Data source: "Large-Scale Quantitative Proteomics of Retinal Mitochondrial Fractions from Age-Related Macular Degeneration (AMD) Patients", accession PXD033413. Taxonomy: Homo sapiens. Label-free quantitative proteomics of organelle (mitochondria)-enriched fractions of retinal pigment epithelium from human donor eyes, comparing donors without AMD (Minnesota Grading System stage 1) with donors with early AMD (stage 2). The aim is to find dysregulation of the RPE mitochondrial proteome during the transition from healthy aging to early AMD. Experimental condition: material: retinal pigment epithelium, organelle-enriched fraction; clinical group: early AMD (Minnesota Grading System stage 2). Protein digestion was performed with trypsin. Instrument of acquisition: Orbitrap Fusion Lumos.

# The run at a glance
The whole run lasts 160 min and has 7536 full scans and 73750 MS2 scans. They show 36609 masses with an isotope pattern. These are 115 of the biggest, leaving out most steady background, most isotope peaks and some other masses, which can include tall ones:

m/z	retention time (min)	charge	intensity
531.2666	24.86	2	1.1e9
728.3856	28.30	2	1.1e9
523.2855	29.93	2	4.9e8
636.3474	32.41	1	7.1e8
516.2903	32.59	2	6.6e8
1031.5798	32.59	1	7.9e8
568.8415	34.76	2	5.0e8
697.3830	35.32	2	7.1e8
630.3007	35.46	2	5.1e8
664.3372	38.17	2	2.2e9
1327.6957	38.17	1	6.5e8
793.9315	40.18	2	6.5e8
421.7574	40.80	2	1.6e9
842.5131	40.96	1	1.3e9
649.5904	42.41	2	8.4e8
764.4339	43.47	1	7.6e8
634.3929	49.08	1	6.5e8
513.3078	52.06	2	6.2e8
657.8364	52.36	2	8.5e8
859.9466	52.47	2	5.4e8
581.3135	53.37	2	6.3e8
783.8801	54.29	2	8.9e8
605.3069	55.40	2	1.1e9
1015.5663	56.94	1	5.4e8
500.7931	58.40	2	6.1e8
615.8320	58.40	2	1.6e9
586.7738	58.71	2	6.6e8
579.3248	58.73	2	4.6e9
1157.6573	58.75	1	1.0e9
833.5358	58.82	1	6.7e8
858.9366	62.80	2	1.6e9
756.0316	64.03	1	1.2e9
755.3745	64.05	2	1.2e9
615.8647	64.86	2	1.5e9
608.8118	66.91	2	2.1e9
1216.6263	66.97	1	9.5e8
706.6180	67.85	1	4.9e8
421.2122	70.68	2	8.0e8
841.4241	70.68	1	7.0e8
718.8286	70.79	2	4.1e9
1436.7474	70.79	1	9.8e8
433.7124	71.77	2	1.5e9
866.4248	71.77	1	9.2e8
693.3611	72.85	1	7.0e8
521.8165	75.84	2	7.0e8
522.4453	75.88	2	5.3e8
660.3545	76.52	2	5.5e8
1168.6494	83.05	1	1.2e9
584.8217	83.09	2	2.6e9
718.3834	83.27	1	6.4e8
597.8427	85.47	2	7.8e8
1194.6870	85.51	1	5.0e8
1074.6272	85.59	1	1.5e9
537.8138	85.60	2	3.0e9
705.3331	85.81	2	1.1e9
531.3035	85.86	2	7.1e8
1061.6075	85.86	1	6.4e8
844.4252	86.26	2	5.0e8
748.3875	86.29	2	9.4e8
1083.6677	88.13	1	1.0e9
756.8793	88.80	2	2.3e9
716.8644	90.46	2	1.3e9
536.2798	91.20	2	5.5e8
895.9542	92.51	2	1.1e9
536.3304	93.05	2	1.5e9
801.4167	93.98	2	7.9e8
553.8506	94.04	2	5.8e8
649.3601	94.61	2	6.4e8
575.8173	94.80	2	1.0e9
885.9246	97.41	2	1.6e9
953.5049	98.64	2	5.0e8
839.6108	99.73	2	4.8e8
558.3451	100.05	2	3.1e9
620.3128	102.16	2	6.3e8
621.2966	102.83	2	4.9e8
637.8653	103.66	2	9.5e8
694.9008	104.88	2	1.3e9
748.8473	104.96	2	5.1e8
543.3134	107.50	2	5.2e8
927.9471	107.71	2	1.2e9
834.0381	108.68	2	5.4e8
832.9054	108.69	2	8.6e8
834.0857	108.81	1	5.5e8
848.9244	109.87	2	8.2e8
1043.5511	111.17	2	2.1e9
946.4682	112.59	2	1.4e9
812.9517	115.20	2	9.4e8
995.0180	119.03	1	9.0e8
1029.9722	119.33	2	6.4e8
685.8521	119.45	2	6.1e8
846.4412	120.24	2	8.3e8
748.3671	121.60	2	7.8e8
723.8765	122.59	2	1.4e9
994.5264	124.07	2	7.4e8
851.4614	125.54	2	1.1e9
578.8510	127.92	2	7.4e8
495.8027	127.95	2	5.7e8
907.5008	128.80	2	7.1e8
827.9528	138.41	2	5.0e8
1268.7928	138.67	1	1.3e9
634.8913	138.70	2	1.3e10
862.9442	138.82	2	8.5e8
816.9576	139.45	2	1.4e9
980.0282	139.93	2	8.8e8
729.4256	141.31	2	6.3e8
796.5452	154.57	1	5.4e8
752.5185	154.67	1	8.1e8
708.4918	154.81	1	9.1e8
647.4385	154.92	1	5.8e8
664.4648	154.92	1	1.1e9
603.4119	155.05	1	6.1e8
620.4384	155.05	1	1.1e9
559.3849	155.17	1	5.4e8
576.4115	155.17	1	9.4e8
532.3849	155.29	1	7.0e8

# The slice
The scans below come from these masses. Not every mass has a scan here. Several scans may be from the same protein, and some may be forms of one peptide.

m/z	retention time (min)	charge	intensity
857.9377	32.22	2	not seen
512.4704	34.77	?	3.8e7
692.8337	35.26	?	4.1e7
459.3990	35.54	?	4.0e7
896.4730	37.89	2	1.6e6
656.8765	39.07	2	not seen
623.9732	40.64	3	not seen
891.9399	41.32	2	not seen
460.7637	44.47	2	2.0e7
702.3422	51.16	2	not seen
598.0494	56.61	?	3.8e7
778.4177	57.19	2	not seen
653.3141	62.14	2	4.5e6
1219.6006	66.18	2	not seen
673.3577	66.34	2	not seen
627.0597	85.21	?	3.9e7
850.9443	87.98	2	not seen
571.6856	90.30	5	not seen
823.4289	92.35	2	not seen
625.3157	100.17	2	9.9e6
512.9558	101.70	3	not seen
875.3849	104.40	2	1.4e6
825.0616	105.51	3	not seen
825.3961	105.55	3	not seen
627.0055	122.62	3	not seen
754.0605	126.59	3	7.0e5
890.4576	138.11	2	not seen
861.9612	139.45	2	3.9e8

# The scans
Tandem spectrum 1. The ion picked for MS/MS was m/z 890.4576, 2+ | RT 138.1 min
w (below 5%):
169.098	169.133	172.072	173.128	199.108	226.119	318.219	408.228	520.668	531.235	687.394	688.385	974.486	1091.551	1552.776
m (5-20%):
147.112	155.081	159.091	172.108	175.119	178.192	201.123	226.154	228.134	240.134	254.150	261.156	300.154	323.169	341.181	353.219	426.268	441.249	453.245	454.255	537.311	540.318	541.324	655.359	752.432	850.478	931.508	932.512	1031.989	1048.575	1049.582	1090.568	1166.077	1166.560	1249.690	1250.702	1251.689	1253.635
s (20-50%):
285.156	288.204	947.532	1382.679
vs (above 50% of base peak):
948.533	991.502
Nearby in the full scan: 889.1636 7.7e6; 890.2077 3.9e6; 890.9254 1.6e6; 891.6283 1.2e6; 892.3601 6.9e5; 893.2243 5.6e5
Peak labels:
ion	m/z
y1	175.119
b2	228.134
b3	285.156
y2	288.204
int GIE	300.154
y8	991.502
y9	1090.568
y10	1253.635
y11	1382.679
y13	1552.776
Ranked matches:
1) INGIEYVPFMNVDLR (very high)
Protein: Calpain-7 (CAPN7, Q9Y6W3)

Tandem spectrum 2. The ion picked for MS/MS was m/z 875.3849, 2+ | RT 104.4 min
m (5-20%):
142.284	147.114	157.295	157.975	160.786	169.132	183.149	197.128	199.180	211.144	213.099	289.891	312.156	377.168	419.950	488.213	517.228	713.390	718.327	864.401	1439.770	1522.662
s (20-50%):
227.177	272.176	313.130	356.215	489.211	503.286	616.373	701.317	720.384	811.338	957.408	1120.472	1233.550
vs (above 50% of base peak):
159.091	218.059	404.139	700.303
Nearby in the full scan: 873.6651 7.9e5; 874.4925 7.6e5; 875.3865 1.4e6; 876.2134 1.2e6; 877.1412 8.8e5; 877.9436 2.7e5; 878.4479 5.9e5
Peak labels:
ion	m/z
immonium W	159.091
int IL-CO	199.180
y2	213.099
b2	218.059
int IL	227.177
b3	404.139
int PNFE	488.213
y4	489.211
b4	517.228
y6	700.303
y7-NH3	811.338
y8	957.408
y9	1120.472
y10	1233.550
Ranked matches:
1) GC(+57.02)WILYEQPNFEGH (very high)
Protein: Beta/gamma crystallin domain-containing protein 1 (CRYBG1, Q9Y4K1)

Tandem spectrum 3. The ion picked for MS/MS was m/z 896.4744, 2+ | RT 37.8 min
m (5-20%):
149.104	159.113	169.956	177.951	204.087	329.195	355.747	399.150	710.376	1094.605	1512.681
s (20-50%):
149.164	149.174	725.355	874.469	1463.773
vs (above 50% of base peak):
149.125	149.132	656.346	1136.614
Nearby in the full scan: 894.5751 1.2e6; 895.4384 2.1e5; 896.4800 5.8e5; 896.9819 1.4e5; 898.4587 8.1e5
Peak labels:
ion	m/z
b3	329.195
y8	656.346
y12	1094.605
b12	1136.614
y17	1463.773
Ranked matches:
1) TARPGGGTPLLN(+0.98)GAGPGAAR (low)
Protein: H(+)/Cl(-) exchange transporter 7 (CLCN7, P51798), if the peptide is right

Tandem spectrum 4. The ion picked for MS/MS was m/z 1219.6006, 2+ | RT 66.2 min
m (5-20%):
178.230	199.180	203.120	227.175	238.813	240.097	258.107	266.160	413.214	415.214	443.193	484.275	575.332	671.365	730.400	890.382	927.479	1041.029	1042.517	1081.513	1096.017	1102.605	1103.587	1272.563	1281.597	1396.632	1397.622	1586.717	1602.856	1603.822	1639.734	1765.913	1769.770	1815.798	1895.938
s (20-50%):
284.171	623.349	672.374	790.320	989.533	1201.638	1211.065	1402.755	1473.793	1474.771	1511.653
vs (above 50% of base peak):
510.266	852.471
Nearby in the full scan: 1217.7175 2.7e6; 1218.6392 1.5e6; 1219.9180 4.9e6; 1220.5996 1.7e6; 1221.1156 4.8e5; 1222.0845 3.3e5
Peak labels:
ion	m/z
a2	203.120
int EAG-H2O	240.097
int EAG	258.107
y3	415.214
y7	852.471
y8	989.533
y20-NH3++	1096.017
y9	1102.605
p-NH3++	1211.065
y13	1402.755
y14	1473.793
b15	1586.717
y15	1602.856
y16	1765.913
Ranked matches:
1) MVQGQEYEAGGSVIHPLNLHMK (high)
Protein: Prenylcysteine oxidase 1 (PCYOX1, Q9UHG3)
Likely co-fragmented peptide: LLEQWEKDDDIEEGDLPEHK/2 at m/z 1219.57, with b2 227.175, y2 284.171, y3 413.214, b4 484.275, y4 510.266, y5 623.349, b8 1042.517, b10 1272.563, y11 1281.597, y13 1511.653, y14 1639.734

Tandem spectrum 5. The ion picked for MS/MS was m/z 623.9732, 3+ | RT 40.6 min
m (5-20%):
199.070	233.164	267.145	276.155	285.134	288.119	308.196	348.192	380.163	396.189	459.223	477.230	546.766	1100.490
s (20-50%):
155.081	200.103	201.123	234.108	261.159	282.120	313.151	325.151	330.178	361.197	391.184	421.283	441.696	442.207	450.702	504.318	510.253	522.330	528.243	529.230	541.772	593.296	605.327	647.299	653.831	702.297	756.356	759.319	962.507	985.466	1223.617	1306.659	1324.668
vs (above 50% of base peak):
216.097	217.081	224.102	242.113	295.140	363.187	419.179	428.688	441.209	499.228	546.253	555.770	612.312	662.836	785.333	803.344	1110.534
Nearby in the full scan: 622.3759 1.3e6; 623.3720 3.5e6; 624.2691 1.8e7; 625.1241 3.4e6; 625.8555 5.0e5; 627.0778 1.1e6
Peak labels:
ion	m/z
int PG	155.081
int AQ	200.103
y2-H2O	216.097
y2-NH3	217.081
int PGS-H2O	224.102
y2	234.108
int PGS	242.113
b3	282.120
y3-NH3	288.119
int PPL	308.196
int PGSA	313.151
a4	391.184
b4	419.179
int PPLI	421.283
int PGSAQ	441.209
b9-H2O++	441.696
b9++	450.702
b10++	499.228
int PPLIT	522.330
y6-H2O	528.243
y6-NH3	529.230
y6	546.253
b11-H2O++	546.766
b11++	555.770
b12++	612.312
y7	647.299
b13-H2O++	653.831
b13++	662.836
b7	702.297
b8-H2O	785.333
b8	803.344
b11	1110.534
b12	1223.617
b13-H2O	1306.659
b13	1324.668
Ranked matches:
1) SGHHPGETPPLITPGSAQS (very high)
Protein: FXYD domain-containing ion transport regulator 3 (FXYD3, Q14802)

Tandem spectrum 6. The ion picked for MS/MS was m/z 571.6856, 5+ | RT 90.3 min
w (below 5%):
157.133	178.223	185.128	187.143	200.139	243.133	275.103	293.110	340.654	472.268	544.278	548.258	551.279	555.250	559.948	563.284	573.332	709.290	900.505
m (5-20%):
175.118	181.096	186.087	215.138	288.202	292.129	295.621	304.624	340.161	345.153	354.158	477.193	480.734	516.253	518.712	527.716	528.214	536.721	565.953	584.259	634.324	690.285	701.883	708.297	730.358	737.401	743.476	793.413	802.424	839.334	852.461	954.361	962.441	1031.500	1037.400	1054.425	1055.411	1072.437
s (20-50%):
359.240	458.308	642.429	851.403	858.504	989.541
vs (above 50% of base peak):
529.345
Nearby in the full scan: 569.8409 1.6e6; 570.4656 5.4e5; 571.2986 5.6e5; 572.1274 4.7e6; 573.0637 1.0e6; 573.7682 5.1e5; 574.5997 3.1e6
Peak labels:
ion	m/z
a2	157.133
b2	185.128
b5	548.258
y13++	701.883
y14++	737.401
y15-NH3++	793.413
y7	852.461
y8	989.541
y19-H2O++	1031.500
Ranked matches:
1) LATMMVQGQEYEAGGSVIHPLNLHMK (low)
Protein: Prenylcysteine oxidase 1 (PCYOX1, Q9UHG3), if the peptide is right
Likely co-fragmented peptide: QSEGHSVMDTLAVALR/3 at m/z 571.96, with y1 175.118, y2 288.202, y3 359.240, y4 458.308, y5 529.345, y6 642.429, y7 743.476, y8 858.504, b10 1072.437

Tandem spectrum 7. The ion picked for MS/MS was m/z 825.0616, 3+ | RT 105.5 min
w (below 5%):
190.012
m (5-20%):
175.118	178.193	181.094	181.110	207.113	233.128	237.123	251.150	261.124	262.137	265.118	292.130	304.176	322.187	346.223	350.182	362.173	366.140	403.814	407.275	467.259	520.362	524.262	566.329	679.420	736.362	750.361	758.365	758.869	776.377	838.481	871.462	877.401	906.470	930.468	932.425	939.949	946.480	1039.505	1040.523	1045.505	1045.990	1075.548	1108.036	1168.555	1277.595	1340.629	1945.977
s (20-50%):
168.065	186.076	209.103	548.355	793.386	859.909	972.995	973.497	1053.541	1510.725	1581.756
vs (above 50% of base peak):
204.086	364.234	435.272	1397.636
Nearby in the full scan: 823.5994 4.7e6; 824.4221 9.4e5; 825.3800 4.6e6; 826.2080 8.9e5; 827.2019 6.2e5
Peak labels:
ion	m/z
HexNAc-2H2O	168.065
y1	175.118
HexNAc-H2O	186.076
HexNAc	204.086
int LHA	322.187
b3-H2O	346.223
b3	364.234
HexHexNAc	366.140
a4	407.275
b4	435.272
a5	520.362
b5	548.355
y14++	758.365
y14++ iso1	758.869
Y0++	871.462
Y1++	972.995
Y1++ iso1	973.497
b10	1039.505
Ranked matches:
1) LLHALGGDDFLGMLN(+730.26)R via the M+1 peak (high)
Protein: Prenylcysteine oxidase 1 (PCYOX1, Q9UHG3)

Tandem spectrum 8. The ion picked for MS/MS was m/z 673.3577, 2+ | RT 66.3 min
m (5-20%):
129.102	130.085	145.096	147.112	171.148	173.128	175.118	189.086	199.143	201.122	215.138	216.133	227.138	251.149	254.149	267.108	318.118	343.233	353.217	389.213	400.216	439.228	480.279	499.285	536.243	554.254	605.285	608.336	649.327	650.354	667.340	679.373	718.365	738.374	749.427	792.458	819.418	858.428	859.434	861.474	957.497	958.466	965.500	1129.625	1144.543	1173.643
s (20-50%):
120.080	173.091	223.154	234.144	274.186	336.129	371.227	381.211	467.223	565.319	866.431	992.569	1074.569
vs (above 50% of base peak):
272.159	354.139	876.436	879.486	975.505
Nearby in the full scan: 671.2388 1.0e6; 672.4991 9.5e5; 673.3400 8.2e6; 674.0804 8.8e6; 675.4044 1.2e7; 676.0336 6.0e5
Peak labels:
ion	m/z
immonium F	120.080
y1-H2O	129.102
y1-NH3	130.085
y1	147.112
int IS-CO	173.128
a2	189.086
int IS	201.122
y2-H2O	216.133
int HI-CO	223.154
y2	234.144
int HI	251.149
int SLA-H2O	254.149
int EH	267.108
int SLA	272.159
b3-H2O	336.129
b3	354.139
y3	381.211
int SLAQ	400.216
a4	439.228
b4	467.223
y4	480.279
b5-H2O	536.243
b5	554.254
y10++	565.319
y5	608.336
b6-H2O	649.327
b6	667.340
y6	679.373
b7	738.374
y7	792.458
y8-H2O	861.474
b8	866.431
y8	879.486
b9	965.500
y9	992.569
y10	1129.625
Ranked matches:
1) SEHISLAQVFSK (very high)
Protein: ATP-binding cassette sub-family A member 2 (ABCA2, Q9BZC7)

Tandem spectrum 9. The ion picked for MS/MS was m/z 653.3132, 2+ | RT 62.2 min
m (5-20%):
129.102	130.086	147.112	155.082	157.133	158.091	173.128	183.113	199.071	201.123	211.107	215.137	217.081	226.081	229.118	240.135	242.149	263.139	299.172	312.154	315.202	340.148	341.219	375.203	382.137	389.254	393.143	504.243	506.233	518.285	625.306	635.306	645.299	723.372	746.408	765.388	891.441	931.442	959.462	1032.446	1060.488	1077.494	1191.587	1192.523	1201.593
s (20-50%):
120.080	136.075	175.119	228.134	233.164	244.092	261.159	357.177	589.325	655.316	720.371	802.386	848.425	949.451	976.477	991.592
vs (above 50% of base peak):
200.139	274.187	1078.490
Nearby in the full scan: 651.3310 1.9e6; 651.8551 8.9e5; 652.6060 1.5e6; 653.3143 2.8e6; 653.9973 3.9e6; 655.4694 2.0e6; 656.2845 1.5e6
Peak labels:
ion	m/z
immonium F	120.080
y1-NH3	158.091
y1	175.119
a2	200.139
b2-NH3	211.107
b2	228.134
y2	274.187
b3-NH3	340.148
b3	357.177
int HED	382.137
b4	504.243
y5	655.316
y6	802.386
y7-H2O	931.442
y7	949.451
b8	1032.446
y8-H2O	1060.488
y8	1078.490
y9	1191.587
Ranked matches:
1) NLEFFHEDVR (very high)
Protein: Sickle tail protein homolog (KIAA1217, Q5T5P2)

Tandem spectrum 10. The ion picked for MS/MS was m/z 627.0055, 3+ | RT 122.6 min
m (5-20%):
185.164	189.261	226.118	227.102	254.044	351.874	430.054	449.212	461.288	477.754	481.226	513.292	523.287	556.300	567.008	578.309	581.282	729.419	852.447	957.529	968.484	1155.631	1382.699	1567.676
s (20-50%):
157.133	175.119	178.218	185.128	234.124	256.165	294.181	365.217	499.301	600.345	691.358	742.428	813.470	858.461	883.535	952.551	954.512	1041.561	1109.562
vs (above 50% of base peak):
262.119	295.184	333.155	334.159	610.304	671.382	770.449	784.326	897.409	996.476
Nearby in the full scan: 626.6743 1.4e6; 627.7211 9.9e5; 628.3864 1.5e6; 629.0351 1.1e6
Peak labels:
ion	m/z
y1	175.119
b7++	449.212
y4	499.301
y5	600.345
y6	671.382
y7	770.449
b6	784.326
y8	883.535
b7	897.409
a8	968.484
b8	996.476
b9	1109.562
Ranked matches:
1) RSDFYDIVLVATPLNR (very high)
Protein: Prenylcysteine oxidase 1 (PCYOX1, Q9UHG3)

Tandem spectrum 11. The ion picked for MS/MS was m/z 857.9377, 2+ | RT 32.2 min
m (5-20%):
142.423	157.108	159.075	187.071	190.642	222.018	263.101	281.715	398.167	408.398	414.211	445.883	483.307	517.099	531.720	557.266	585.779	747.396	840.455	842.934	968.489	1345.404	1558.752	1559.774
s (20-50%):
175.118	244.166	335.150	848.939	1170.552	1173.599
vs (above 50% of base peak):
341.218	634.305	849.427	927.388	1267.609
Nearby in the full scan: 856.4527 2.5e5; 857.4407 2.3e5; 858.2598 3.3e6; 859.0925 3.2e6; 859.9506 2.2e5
Peak labels:
ion	m/z
y1-H2O	157.108
y1	175.118
b3	414.211
y7	747.396
p-H2O++	848.939
p-NH3++	849.427
b8	968.489
y11	1173.599
y14	1558.752
Ranked matches:
1) RQEQPSIESTSPISR (high)
Protein: Sickle tail protein homolog (KIAA1217, Q5T5P2)

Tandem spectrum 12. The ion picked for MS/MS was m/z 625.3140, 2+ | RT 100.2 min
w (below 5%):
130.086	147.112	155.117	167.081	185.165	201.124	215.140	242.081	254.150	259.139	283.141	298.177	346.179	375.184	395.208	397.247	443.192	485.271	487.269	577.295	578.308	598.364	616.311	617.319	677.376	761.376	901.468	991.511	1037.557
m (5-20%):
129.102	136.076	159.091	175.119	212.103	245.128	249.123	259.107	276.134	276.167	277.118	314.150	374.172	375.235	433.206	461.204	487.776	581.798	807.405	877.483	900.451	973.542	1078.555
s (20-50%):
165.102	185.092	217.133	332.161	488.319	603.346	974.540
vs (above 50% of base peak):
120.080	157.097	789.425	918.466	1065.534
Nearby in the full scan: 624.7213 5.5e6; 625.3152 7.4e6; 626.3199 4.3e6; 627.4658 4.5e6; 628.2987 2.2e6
Peak labels:
ion	m/z
immonium F	120.080
a2	157.097
immonium W	159.091
b2-H2O	167.081
y1	175.119
b2	185.092
int VT	201.124
int PF-CO	217.133
int PF	245.128
int FE-CO	249.123
int FE-H2O	259.107
y2-NH3	259.139
y2	276.167
int FE	277.118
b3-H2O	314.150
b3	332.161
int PFE	374.172
y3	375.235
a4	433.206
b4-H2O	443.192
b4	461.204
y4	488.319
y9++	581.798
y5	603.346
p-H2O++	616.311
y6	789.425
y7-H2O	900.451
y7	918.466
y8	1065.534
Ranked matches:
1) SPFEWDIVTR (very high)
Protein: ATP-binding cassette sub-family A member 2 (ABCA2, Q9BZC7)

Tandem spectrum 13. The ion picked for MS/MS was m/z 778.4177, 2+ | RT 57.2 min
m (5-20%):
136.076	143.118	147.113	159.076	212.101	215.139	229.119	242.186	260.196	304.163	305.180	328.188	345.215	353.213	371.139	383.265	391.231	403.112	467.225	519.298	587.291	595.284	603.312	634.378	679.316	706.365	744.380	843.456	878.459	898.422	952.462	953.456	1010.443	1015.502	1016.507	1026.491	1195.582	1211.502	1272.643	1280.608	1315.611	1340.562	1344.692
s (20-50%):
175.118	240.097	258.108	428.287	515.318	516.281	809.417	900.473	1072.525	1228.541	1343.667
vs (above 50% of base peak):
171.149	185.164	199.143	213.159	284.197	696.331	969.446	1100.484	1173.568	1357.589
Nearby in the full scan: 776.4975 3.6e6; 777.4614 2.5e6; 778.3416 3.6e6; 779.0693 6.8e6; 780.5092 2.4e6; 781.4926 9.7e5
Peak labels:
ion	m/z
y1	147.113
a2	185.164
b2	213.159
y2-H2O	242.186
y2	260.196
b3	284.197
b4	383.265
y4	428.287
y5	515.318
y12++	587.291
y8	843.456
y9	900.473
y10	1015.502
y10 iso1	1016.507
y11	1072.525
y12	1173.568
y13	1272.643
y14	1343.667
Ranked matches:
1) IVAVTGDGVNDSPALK (very high)
Protein: Sodium/potassium-transporting ATPase subunit alpha-1 (ATP1A1, P05023) (or a close relative)

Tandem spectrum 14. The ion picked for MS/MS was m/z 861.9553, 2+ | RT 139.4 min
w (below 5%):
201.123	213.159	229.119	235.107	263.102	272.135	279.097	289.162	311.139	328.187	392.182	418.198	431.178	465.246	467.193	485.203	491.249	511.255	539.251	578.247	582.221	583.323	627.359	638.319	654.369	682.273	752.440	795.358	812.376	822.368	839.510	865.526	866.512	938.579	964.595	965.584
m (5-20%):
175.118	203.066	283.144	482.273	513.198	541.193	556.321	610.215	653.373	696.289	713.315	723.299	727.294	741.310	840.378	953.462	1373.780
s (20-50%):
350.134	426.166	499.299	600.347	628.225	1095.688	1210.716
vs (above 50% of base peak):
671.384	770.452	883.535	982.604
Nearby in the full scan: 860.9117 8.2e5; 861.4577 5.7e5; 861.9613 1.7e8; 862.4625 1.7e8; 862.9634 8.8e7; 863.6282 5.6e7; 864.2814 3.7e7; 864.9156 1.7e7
Relative to scan 10, this peptide measures about 156.10 Da lighter. Recurring here: that scan's y1, y4, y5, y6, y7 and y8. Shifted by that mass: scan 10's b6 to 628.225 (b5 here), b7 to 741.310 (b6 here), b8 to 840.378 (b7 here), b9 to 953.462 (b8 here).
Peak labels:
ion	m/z
y1	175.118
int DI-CO	201.123
b2	203.066
int IV	213.159
int DI	229.119
int DF-CO	235.107
int DF	263.102
y2-NH3	272.135
int YD	279.097
int FY-CO	283.144
y2	289.162
int FY	311.139
int DIV	328.187
b3	350.134
int YDI	392.182
int DFY	426.166
y4-NH3	482.273
a4	485.203
int YDIV	491.249
y4	499.299
b4	513.198
int FYDI	539.251
int DFYD	541.193
y5-NH3	583.323
y5	600.347
b5-H2O	610.215
b5	628.225
y6-H2O	653.373
y6	671.384
a6	713.315
b6-H2O	723.299
b6	741.310
y7-H2O	752.440
y7	770.452
b7-H2O	822.368
b7	840.378
y8-H2O	865.526
y8-NH3	866.512
y8	883.535
b8	953.462
y9-H2O	964.595
y9-NH3	965.584
y9	982.604
y10	1095.688
y11	1210.716
y12	1373.780
Ranked matches:
1) SDFYDIVLVATPLNR (very high)
Protein: Prenylcysteine oxidase 1 (PCYOX1, Q9UHG3)

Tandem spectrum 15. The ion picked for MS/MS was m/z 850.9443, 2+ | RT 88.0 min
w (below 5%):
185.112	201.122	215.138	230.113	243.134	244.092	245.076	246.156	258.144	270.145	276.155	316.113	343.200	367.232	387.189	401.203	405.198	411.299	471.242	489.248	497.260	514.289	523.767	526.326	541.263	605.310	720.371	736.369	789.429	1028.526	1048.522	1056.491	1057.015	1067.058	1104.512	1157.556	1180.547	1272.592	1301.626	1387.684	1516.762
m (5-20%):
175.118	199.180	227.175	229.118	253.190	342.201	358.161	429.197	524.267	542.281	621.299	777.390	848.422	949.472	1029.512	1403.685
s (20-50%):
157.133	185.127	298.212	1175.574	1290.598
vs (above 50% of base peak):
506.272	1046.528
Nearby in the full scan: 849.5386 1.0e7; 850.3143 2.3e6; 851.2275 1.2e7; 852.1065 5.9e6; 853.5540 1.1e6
Peak labels:
ion	m/z
a2	157.133
y1	175.118
b2	185.127
int II-CO	199.180
int LD-CO	201.122
int II	227.175
int LD	229.118
int TAG	230.113
int DE	245.076
y2	246.156
int PTA	270.145
b3	298.212
int ILD	342.201
int LDE	358.161
b4	411.299
int ILDE	471.242
y4-NH3	489.248
y4	506.272
y10++	523.767
y10++ iso1	524.267
b5	526.326
int PTAGVD	541.263
y5	621.299
y6	720.371
y7	777.390
y8	848.422
y9	949.472
y10-H2O	1028.526
y10-NH3	1029.512
y10	1046.528
y11-H2O	1157.556
y11	1175.574
y12-H2O	1272.592
y12	1290.598
y13	1403.685
y14	1516.762
Ranked matches:
1) AIILDEPTAGVDPYAR (very high)
Protein: ATP-binding cassette sub-family A member 2 (ABCA2, Q9BZC7)

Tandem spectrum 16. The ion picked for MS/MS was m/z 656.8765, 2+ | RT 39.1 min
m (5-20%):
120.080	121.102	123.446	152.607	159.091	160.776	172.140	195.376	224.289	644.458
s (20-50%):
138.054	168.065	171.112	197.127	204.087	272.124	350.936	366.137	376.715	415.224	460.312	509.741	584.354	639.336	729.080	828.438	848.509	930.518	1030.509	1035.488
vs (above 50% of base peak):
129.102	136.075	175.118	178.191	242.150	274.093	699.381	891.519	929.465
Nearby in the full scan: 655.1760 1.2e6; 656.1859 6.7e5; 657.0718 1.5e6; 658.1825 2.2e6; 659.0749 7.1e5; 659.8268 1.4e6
Peak labels:
ion	m/z
immonium Y	136.075
b2	171.112
y1	175.118
b3	242.150
y5	584.354
y8-NH3	891.519
Ranked matches:
1) GLAYPARPAQLR (high)
Protein: LEM domain-containing protein 2 (LEMD2, Q8NC56)

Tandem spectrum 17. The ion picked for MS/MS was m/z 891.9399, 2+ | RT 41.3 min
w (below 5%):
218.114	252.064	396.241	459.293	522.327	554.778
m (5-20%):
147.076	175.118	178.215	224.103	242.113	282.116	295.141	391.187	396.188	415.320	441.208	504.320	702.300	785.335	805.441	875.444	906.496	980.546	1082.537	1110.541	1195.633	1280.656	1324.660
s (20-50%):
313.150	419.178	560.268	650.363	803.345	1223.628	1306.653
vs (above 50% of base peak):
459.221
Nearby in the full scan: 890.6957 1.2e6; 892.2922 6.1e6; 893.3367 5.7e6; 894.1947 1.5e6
Relative to scan 5, this peptide measures about 87.03 Da lighter. Recurring here: scan 5's b3, b4, b7, b8, b11, b12 and b13. Moved by the same mass: scan 5's y2 to 147.076 (y1 here), y6 to 459.221 (y5 here), y7 to 560.268 (y6 here).
Peak labels:
ion	m/z
y1	147.076
y2	218.114
int PGS-H2O	224.103
int PGS	242.113
b3	282.116
int PGSA	313.150
a4	391.187
b4	419.178
y5-H2O	441.208
y5	459.221
int PPLIT	522.327
y6	560.268
b7	702.300
b8-H2O	785.335
b8	803.345
y10	980.546
a11	1082.537
b11	1110.541
b12	1223.628
b13-H2O	1306.653
b13	1324.660
Ranked matches:
1) SGHHPGETPPLITPGSAQ (very high)
Protein: FXYD domain-containing ion transport regulator 3 (FXYD3, Q14802)

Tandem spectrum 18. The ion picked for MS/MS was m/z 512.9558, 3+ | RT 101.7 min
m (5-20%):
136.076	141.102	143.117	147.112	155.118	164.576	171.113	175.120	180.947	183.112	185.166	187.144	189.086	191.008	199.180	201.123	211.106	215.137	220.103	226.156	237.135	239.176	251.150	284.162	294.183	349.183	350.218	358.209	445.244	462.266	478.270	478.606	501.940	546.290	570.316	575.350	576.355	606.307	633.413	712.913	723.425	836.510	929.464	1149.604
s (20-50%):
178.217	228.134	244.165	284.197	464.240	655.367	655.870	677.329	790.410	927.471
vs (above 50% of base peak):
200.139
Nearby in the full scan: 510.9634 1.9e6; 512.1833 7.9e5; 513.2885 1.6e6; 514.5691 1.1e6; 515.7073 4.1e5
Peak labels:
ion	m/z
int LG-CO	143.117
y1	147.112
int LG	171.113
int TS	189.086
a2	200.139
b2-NH3	211.106
y2-H2O	226.156
b2	228.134
int VH	237.135
y2	244.165
int HL	251.150
int LGL	284.197
int LVH	350.218
y3	358.209
y4	445.244
y8++	464.240
y5	546.290
y10++	570.316
y12++	655.367
y12++ iso1	655.870
y6	677.329
y7	790.410
y8	927.471
Ranked matches:
1) NLGLLVHLMTSNPK (very high)
Protein: ATP-binding cassette sub-family A member 2 (ABCA2, Q9BZC7)

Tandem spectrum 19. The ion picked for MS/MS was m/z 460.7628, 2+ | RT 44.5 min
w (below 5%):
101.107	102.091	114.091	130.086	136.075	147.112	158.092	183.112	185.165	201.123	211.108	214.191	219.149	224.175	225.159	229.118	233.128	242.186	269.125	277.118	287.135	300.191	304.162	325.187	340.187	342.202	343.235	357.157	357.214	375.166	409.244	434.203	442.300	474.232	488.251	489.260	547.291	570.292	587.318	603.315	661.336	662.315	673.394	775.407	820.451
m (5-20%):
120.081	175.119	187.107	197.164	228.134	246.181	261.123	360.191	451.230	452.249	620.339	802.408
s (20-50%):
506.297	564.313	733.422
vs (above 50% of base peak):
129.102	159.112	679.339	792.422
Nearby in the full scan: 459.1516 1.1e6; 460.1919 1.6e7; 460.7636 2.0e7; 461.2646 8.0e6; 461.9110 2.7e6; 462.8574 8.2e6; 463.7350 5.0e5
Peak labels:
ion	m/z
a1	101.107
immonium F	120.081
y1-NH3	158.092
y1	175.119
int ID-CO	201.123
a2	214.191
b2-H2O	224.175
b2-NH3	225.159
int ID	229.118
b2	242.186
int FE	277.118
y2-NH3	287.135
y2	304.162
b3-NH3	340.187
int IDL	342.202
b3	357.214
y3-NH3	434.203
y3	451.230
p-NH3++	452.249
y4-NH3	547.291
y4	564.313
y5-H2O	661.336
y5-NH3	662.315
y5	679.339
y6-NH3	775.407
y6	792.422
Ranked matches:
1) KIDLFER (very high)
Protein: Prenylcysteine oxidase 1 (PCYOX1, Q9UHG3)

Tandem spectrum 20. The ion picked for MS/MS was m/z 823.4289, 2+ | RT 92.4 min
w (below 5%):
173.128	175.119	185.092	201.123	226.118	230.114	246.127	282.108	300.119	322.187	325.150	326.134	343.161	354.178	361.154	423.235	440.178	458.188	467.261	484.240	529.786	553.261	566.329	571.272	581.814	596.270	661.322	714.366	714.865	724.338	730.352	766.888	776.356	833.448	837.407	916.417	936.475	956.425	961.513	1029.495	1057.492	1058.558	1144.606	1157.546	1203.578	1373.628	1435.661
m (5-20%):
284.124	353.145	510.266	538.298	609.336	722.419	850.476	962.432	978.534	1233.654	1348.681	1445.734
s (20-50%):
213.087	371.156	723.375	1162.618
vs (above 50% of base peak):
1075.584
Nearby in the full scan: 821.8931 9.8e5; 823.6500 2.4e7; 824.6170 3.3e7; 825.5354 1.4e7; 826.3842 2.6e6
Peak labels:
ion	m/z
a2	173.128
y1	175.119
int SP	185.092
b2	201.123
int PD	213.087
int PQ	226.118
int SPD-H2O	282.108
int PDA	284.124
int SPD	300.119
y2	322.187
int PQQ	354.178
int SPDA	371.156
y3	423.235
int PQQL	467.261
b5	484.240
y4	510.266
y9-NH3++	529.786
y9++	538.298
b6-H2O	553.261
int PQQLV	566.329
b6	571.272
y10++	581.814
int PDASPQ	596.270
y5	609.336
y13-H2O++	714.366
y13-NH3++	714.865
y6	722.419
y13++	723.375
y14++	766.888
y7-NH3	833.448
y7	850.476
y8-NH3	961.513
y8	978.534
y9-NH3	1058.558
y9	1075.584
y10-H2O	1144.606
y10	1162.618
y11	1233.654
y12	1348.681
y13	1445.734
Ranked matches:
1) LSPDASPQQLVSTFR (very high)
Protein: ATP-binding cassette sub-family A member 2 (ABCA2, Q9BZC7)
Likely co-fragmented peptide: C(+57.02)LSEQIADAYSSFR/2 at m/z 823.88, with b3 361.154, y6 730.352, y8 916.417, y9 1029.495, y12 1373.628

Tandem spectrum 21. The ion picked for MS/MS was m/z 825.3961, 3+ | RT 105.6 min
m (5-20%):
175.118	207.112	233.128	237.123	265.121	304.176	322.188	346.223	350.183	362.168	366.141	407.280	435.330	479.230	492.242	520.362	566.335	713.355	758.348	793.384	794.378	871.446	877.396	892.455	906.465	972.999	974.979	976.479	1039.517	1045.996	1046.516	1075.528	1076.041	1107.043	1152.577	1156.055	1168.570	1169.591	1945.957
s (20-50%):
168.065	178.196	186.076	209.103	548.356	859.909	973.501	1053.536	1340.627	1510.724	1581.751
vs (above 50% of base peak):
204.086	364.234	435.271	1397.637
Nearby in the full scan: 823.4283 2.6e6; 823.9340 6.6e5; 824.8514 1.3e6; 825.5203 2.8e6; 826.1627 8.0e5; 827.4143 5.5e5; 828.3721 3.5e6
Peak labels:
ion	m/z
HexNAc-2H2O	168.065
y1	175.118
HexNAc-H2O	186.076
HexNAc	204.086
int LHA	322.188
b3-H2O	346.223
b3	364.234
HexHexNAc	366.141
b4	435.271
a5	520.362
b5	548.356
Y0++	871.446
b9	892.455
Y1++	972.999
Y1++ iso1	973.501
b10	1039.517
Ranked matches:
1) LLHALGGDDFLGMLN(+730.26)R via the M+2 peak (high)
Protein: Prenylcysteine oxidase 1 (PCYOX1, Q9UHG3)

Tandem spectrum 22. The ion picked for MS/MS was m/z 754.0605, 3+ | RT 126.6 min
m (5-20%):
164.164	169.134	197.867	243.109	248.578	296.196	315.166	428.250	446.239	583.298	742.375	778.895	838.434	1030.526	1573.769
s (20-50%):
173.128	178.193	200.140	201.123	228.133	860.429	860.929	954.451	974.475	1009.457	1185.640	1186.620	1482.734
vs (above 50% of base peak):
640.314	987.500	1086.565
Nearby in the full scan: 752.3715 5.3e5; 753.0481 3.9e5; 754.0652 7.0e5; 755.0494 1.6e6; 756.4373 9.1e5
Peak labels:
ion	m/z
a2	173.128
int LN-CO	200.140
b2	201.123
int LN	228.133
int NQ	243.109
b3-H2O	296.196
y4-NH3	315.166
b4	428.250
y5	446.239
y6	583.298
y7	640.314
y15++	778.895
y16++	860.429
y16++ iso1	860.929
y10	987.500
y19++	1030.526
y11	1086.565
y12	1185.640
Ranked matches:
1) LSLNLYENQVVSFLGHNGAGK (very high)
Protein: ATP-binding cassette sub-family A member 2 (ABCA2, Q9BZC7)

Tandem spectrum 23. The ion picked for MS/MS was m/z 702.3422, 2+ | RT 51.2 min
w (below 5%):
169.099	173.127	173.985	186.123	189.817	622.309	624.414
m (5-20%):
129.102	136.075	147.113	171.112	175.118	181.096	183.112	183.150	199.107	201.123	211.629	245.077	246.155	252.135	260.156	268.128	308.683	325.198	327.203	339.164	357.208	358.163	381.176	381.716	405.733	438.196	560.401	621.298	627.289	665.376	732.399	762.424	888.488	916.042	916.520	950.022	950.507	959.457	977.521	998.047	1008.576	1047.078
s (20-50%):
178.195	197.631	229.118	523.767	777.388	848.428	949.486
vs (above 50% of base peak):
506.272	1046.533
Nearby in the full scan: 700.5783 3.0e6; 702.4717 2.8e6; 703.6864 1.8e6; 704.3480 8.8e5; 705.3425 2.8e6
Compared with scan 15, the neutral mass is about 297.20 Da lighter. The peaks in common include scan 15's y2, y4, y5, y7, y8, y9, y10 and y10++. Shifted by that mass: scan 15's b5 to 229.118 (b2 here).
Peak labels:
ion	m/z
immonium Y	136.075
int PT-CO	171.112
y1	175.118
int PT-H2O	181.096
int PT	199.107
a2	201.123
b2	229.118
int DE	245.077
y2	246.155
b3	358.163
y4	506.272
y10++	523.767
y5	621.298
b6	627.289
y7	777.388
y8	848.428
y9	949.486
y10	1046.533
Ranked matches:
1) LDEPTAGVDPYAR (very high)
Protein: ATP-binding cassette sub-family A member 2 (ABCA2, Q9BZC7)

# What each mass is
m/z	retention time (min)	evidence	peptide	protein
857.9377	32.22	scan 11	RQEQPSIESTSPISR	KIAA1217
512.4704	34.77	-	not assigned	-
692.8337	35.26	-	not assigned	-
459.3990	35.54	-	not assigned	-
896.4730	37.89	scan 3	TARPGGGTPLLN(+0.98)GAGPGAAR (uncertain)	CLCN7, if the peptide is right
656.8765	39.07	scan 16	GLAYPARPAQLR	LEMD2
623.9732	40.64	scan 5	SGHHPGETPPLITPGSAQS	FXYD3
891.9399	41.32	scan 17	SGHHPGETPPLITPGSAQ	FXYD3
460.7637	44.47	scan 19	KIDLFER	PCYOX1
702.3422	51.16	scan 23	LDEPTAGVDPYAR	ABCA2
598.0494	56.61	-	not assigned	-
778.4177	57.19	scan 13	IVAVTGDGVNDSPALK	ATP1A1 (or a close relative)
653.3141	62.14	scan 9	NLEFFHEDVR	KIAA1217
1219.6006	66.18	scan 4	MVQGQEYEAGGSVIHPLNLHMK	PCYOX1
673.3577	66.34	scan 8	SEHISLAQVFSK	ABCA2
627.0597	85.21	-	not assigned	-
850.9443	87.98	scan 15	AIILDEPTAGVDPYAR	ABCA2
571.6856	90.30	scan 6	LATMMVQGQEYEAGGSVIHPLNLHMK (uncertain)	PCYOX1, if the peptide is right
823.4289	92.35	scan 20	LSPDASPQQLVSTFR	ABCA2
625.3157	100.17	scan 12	SPFEWDIVTR	ABCA2
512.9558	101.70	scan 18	NLGLLVHLMTSNPK	ABCA2
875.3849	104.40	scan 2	GC(+57.02)WILYEQPNFEGH	CRYBG1
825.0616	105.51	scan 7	LLHALGGDDFLGMLN(+730.26)R via the M+1 peak	PCYOX1
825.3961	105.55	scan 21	LLHALGGDDFLGMLN(+730.26)R via the M+2 peak	PCYOX1
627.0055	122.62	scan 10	RSDFYDIVLVATPLNR	PCYOX1
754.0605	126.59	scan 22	LSLNLYENQVVSFLGHNGAGK	ABCA2
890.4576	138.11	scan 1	INGIEYVPFMNVDLR	CAPN7
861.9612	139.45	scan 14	SDFYDIVLVATPLNR	PCYOX1

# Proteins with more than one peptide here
- Scans 4, 7, 10, 14, 19 and 21: 5 peptides of Prenylcysteine oxidase 1 (PCYOX1, Q9UHG3). These scans cover residues 62-68, 79-100, 182-197 and 304-319 of its 505 residues. Scan 6 may belong here too.
- Scans 5 and 17: 2 peptides of FXYD domain-containing ion transport regulator 3 (FXYD3, Q14802). These scans cover residues 69-87 of its 87 residues.
- Scans 8, 12, 15, 18, 20, 22 and 23: 7 peptides of ATP-binding cassette sub-family A member 2 (ABCA2, Q9BZC7). These scans cover residues 445-458, 1010-1030, 1143-1158, 1519-1533, 1981-1990 and 2322-2333 of its 2435 residues.
- Scans 9 and 11: 2 peptides of Sickle tail protein homolog (KIAA1217, Q5T5P2). These scans cover residues 1179-1188 and 1640-1654 of its 1943 residues.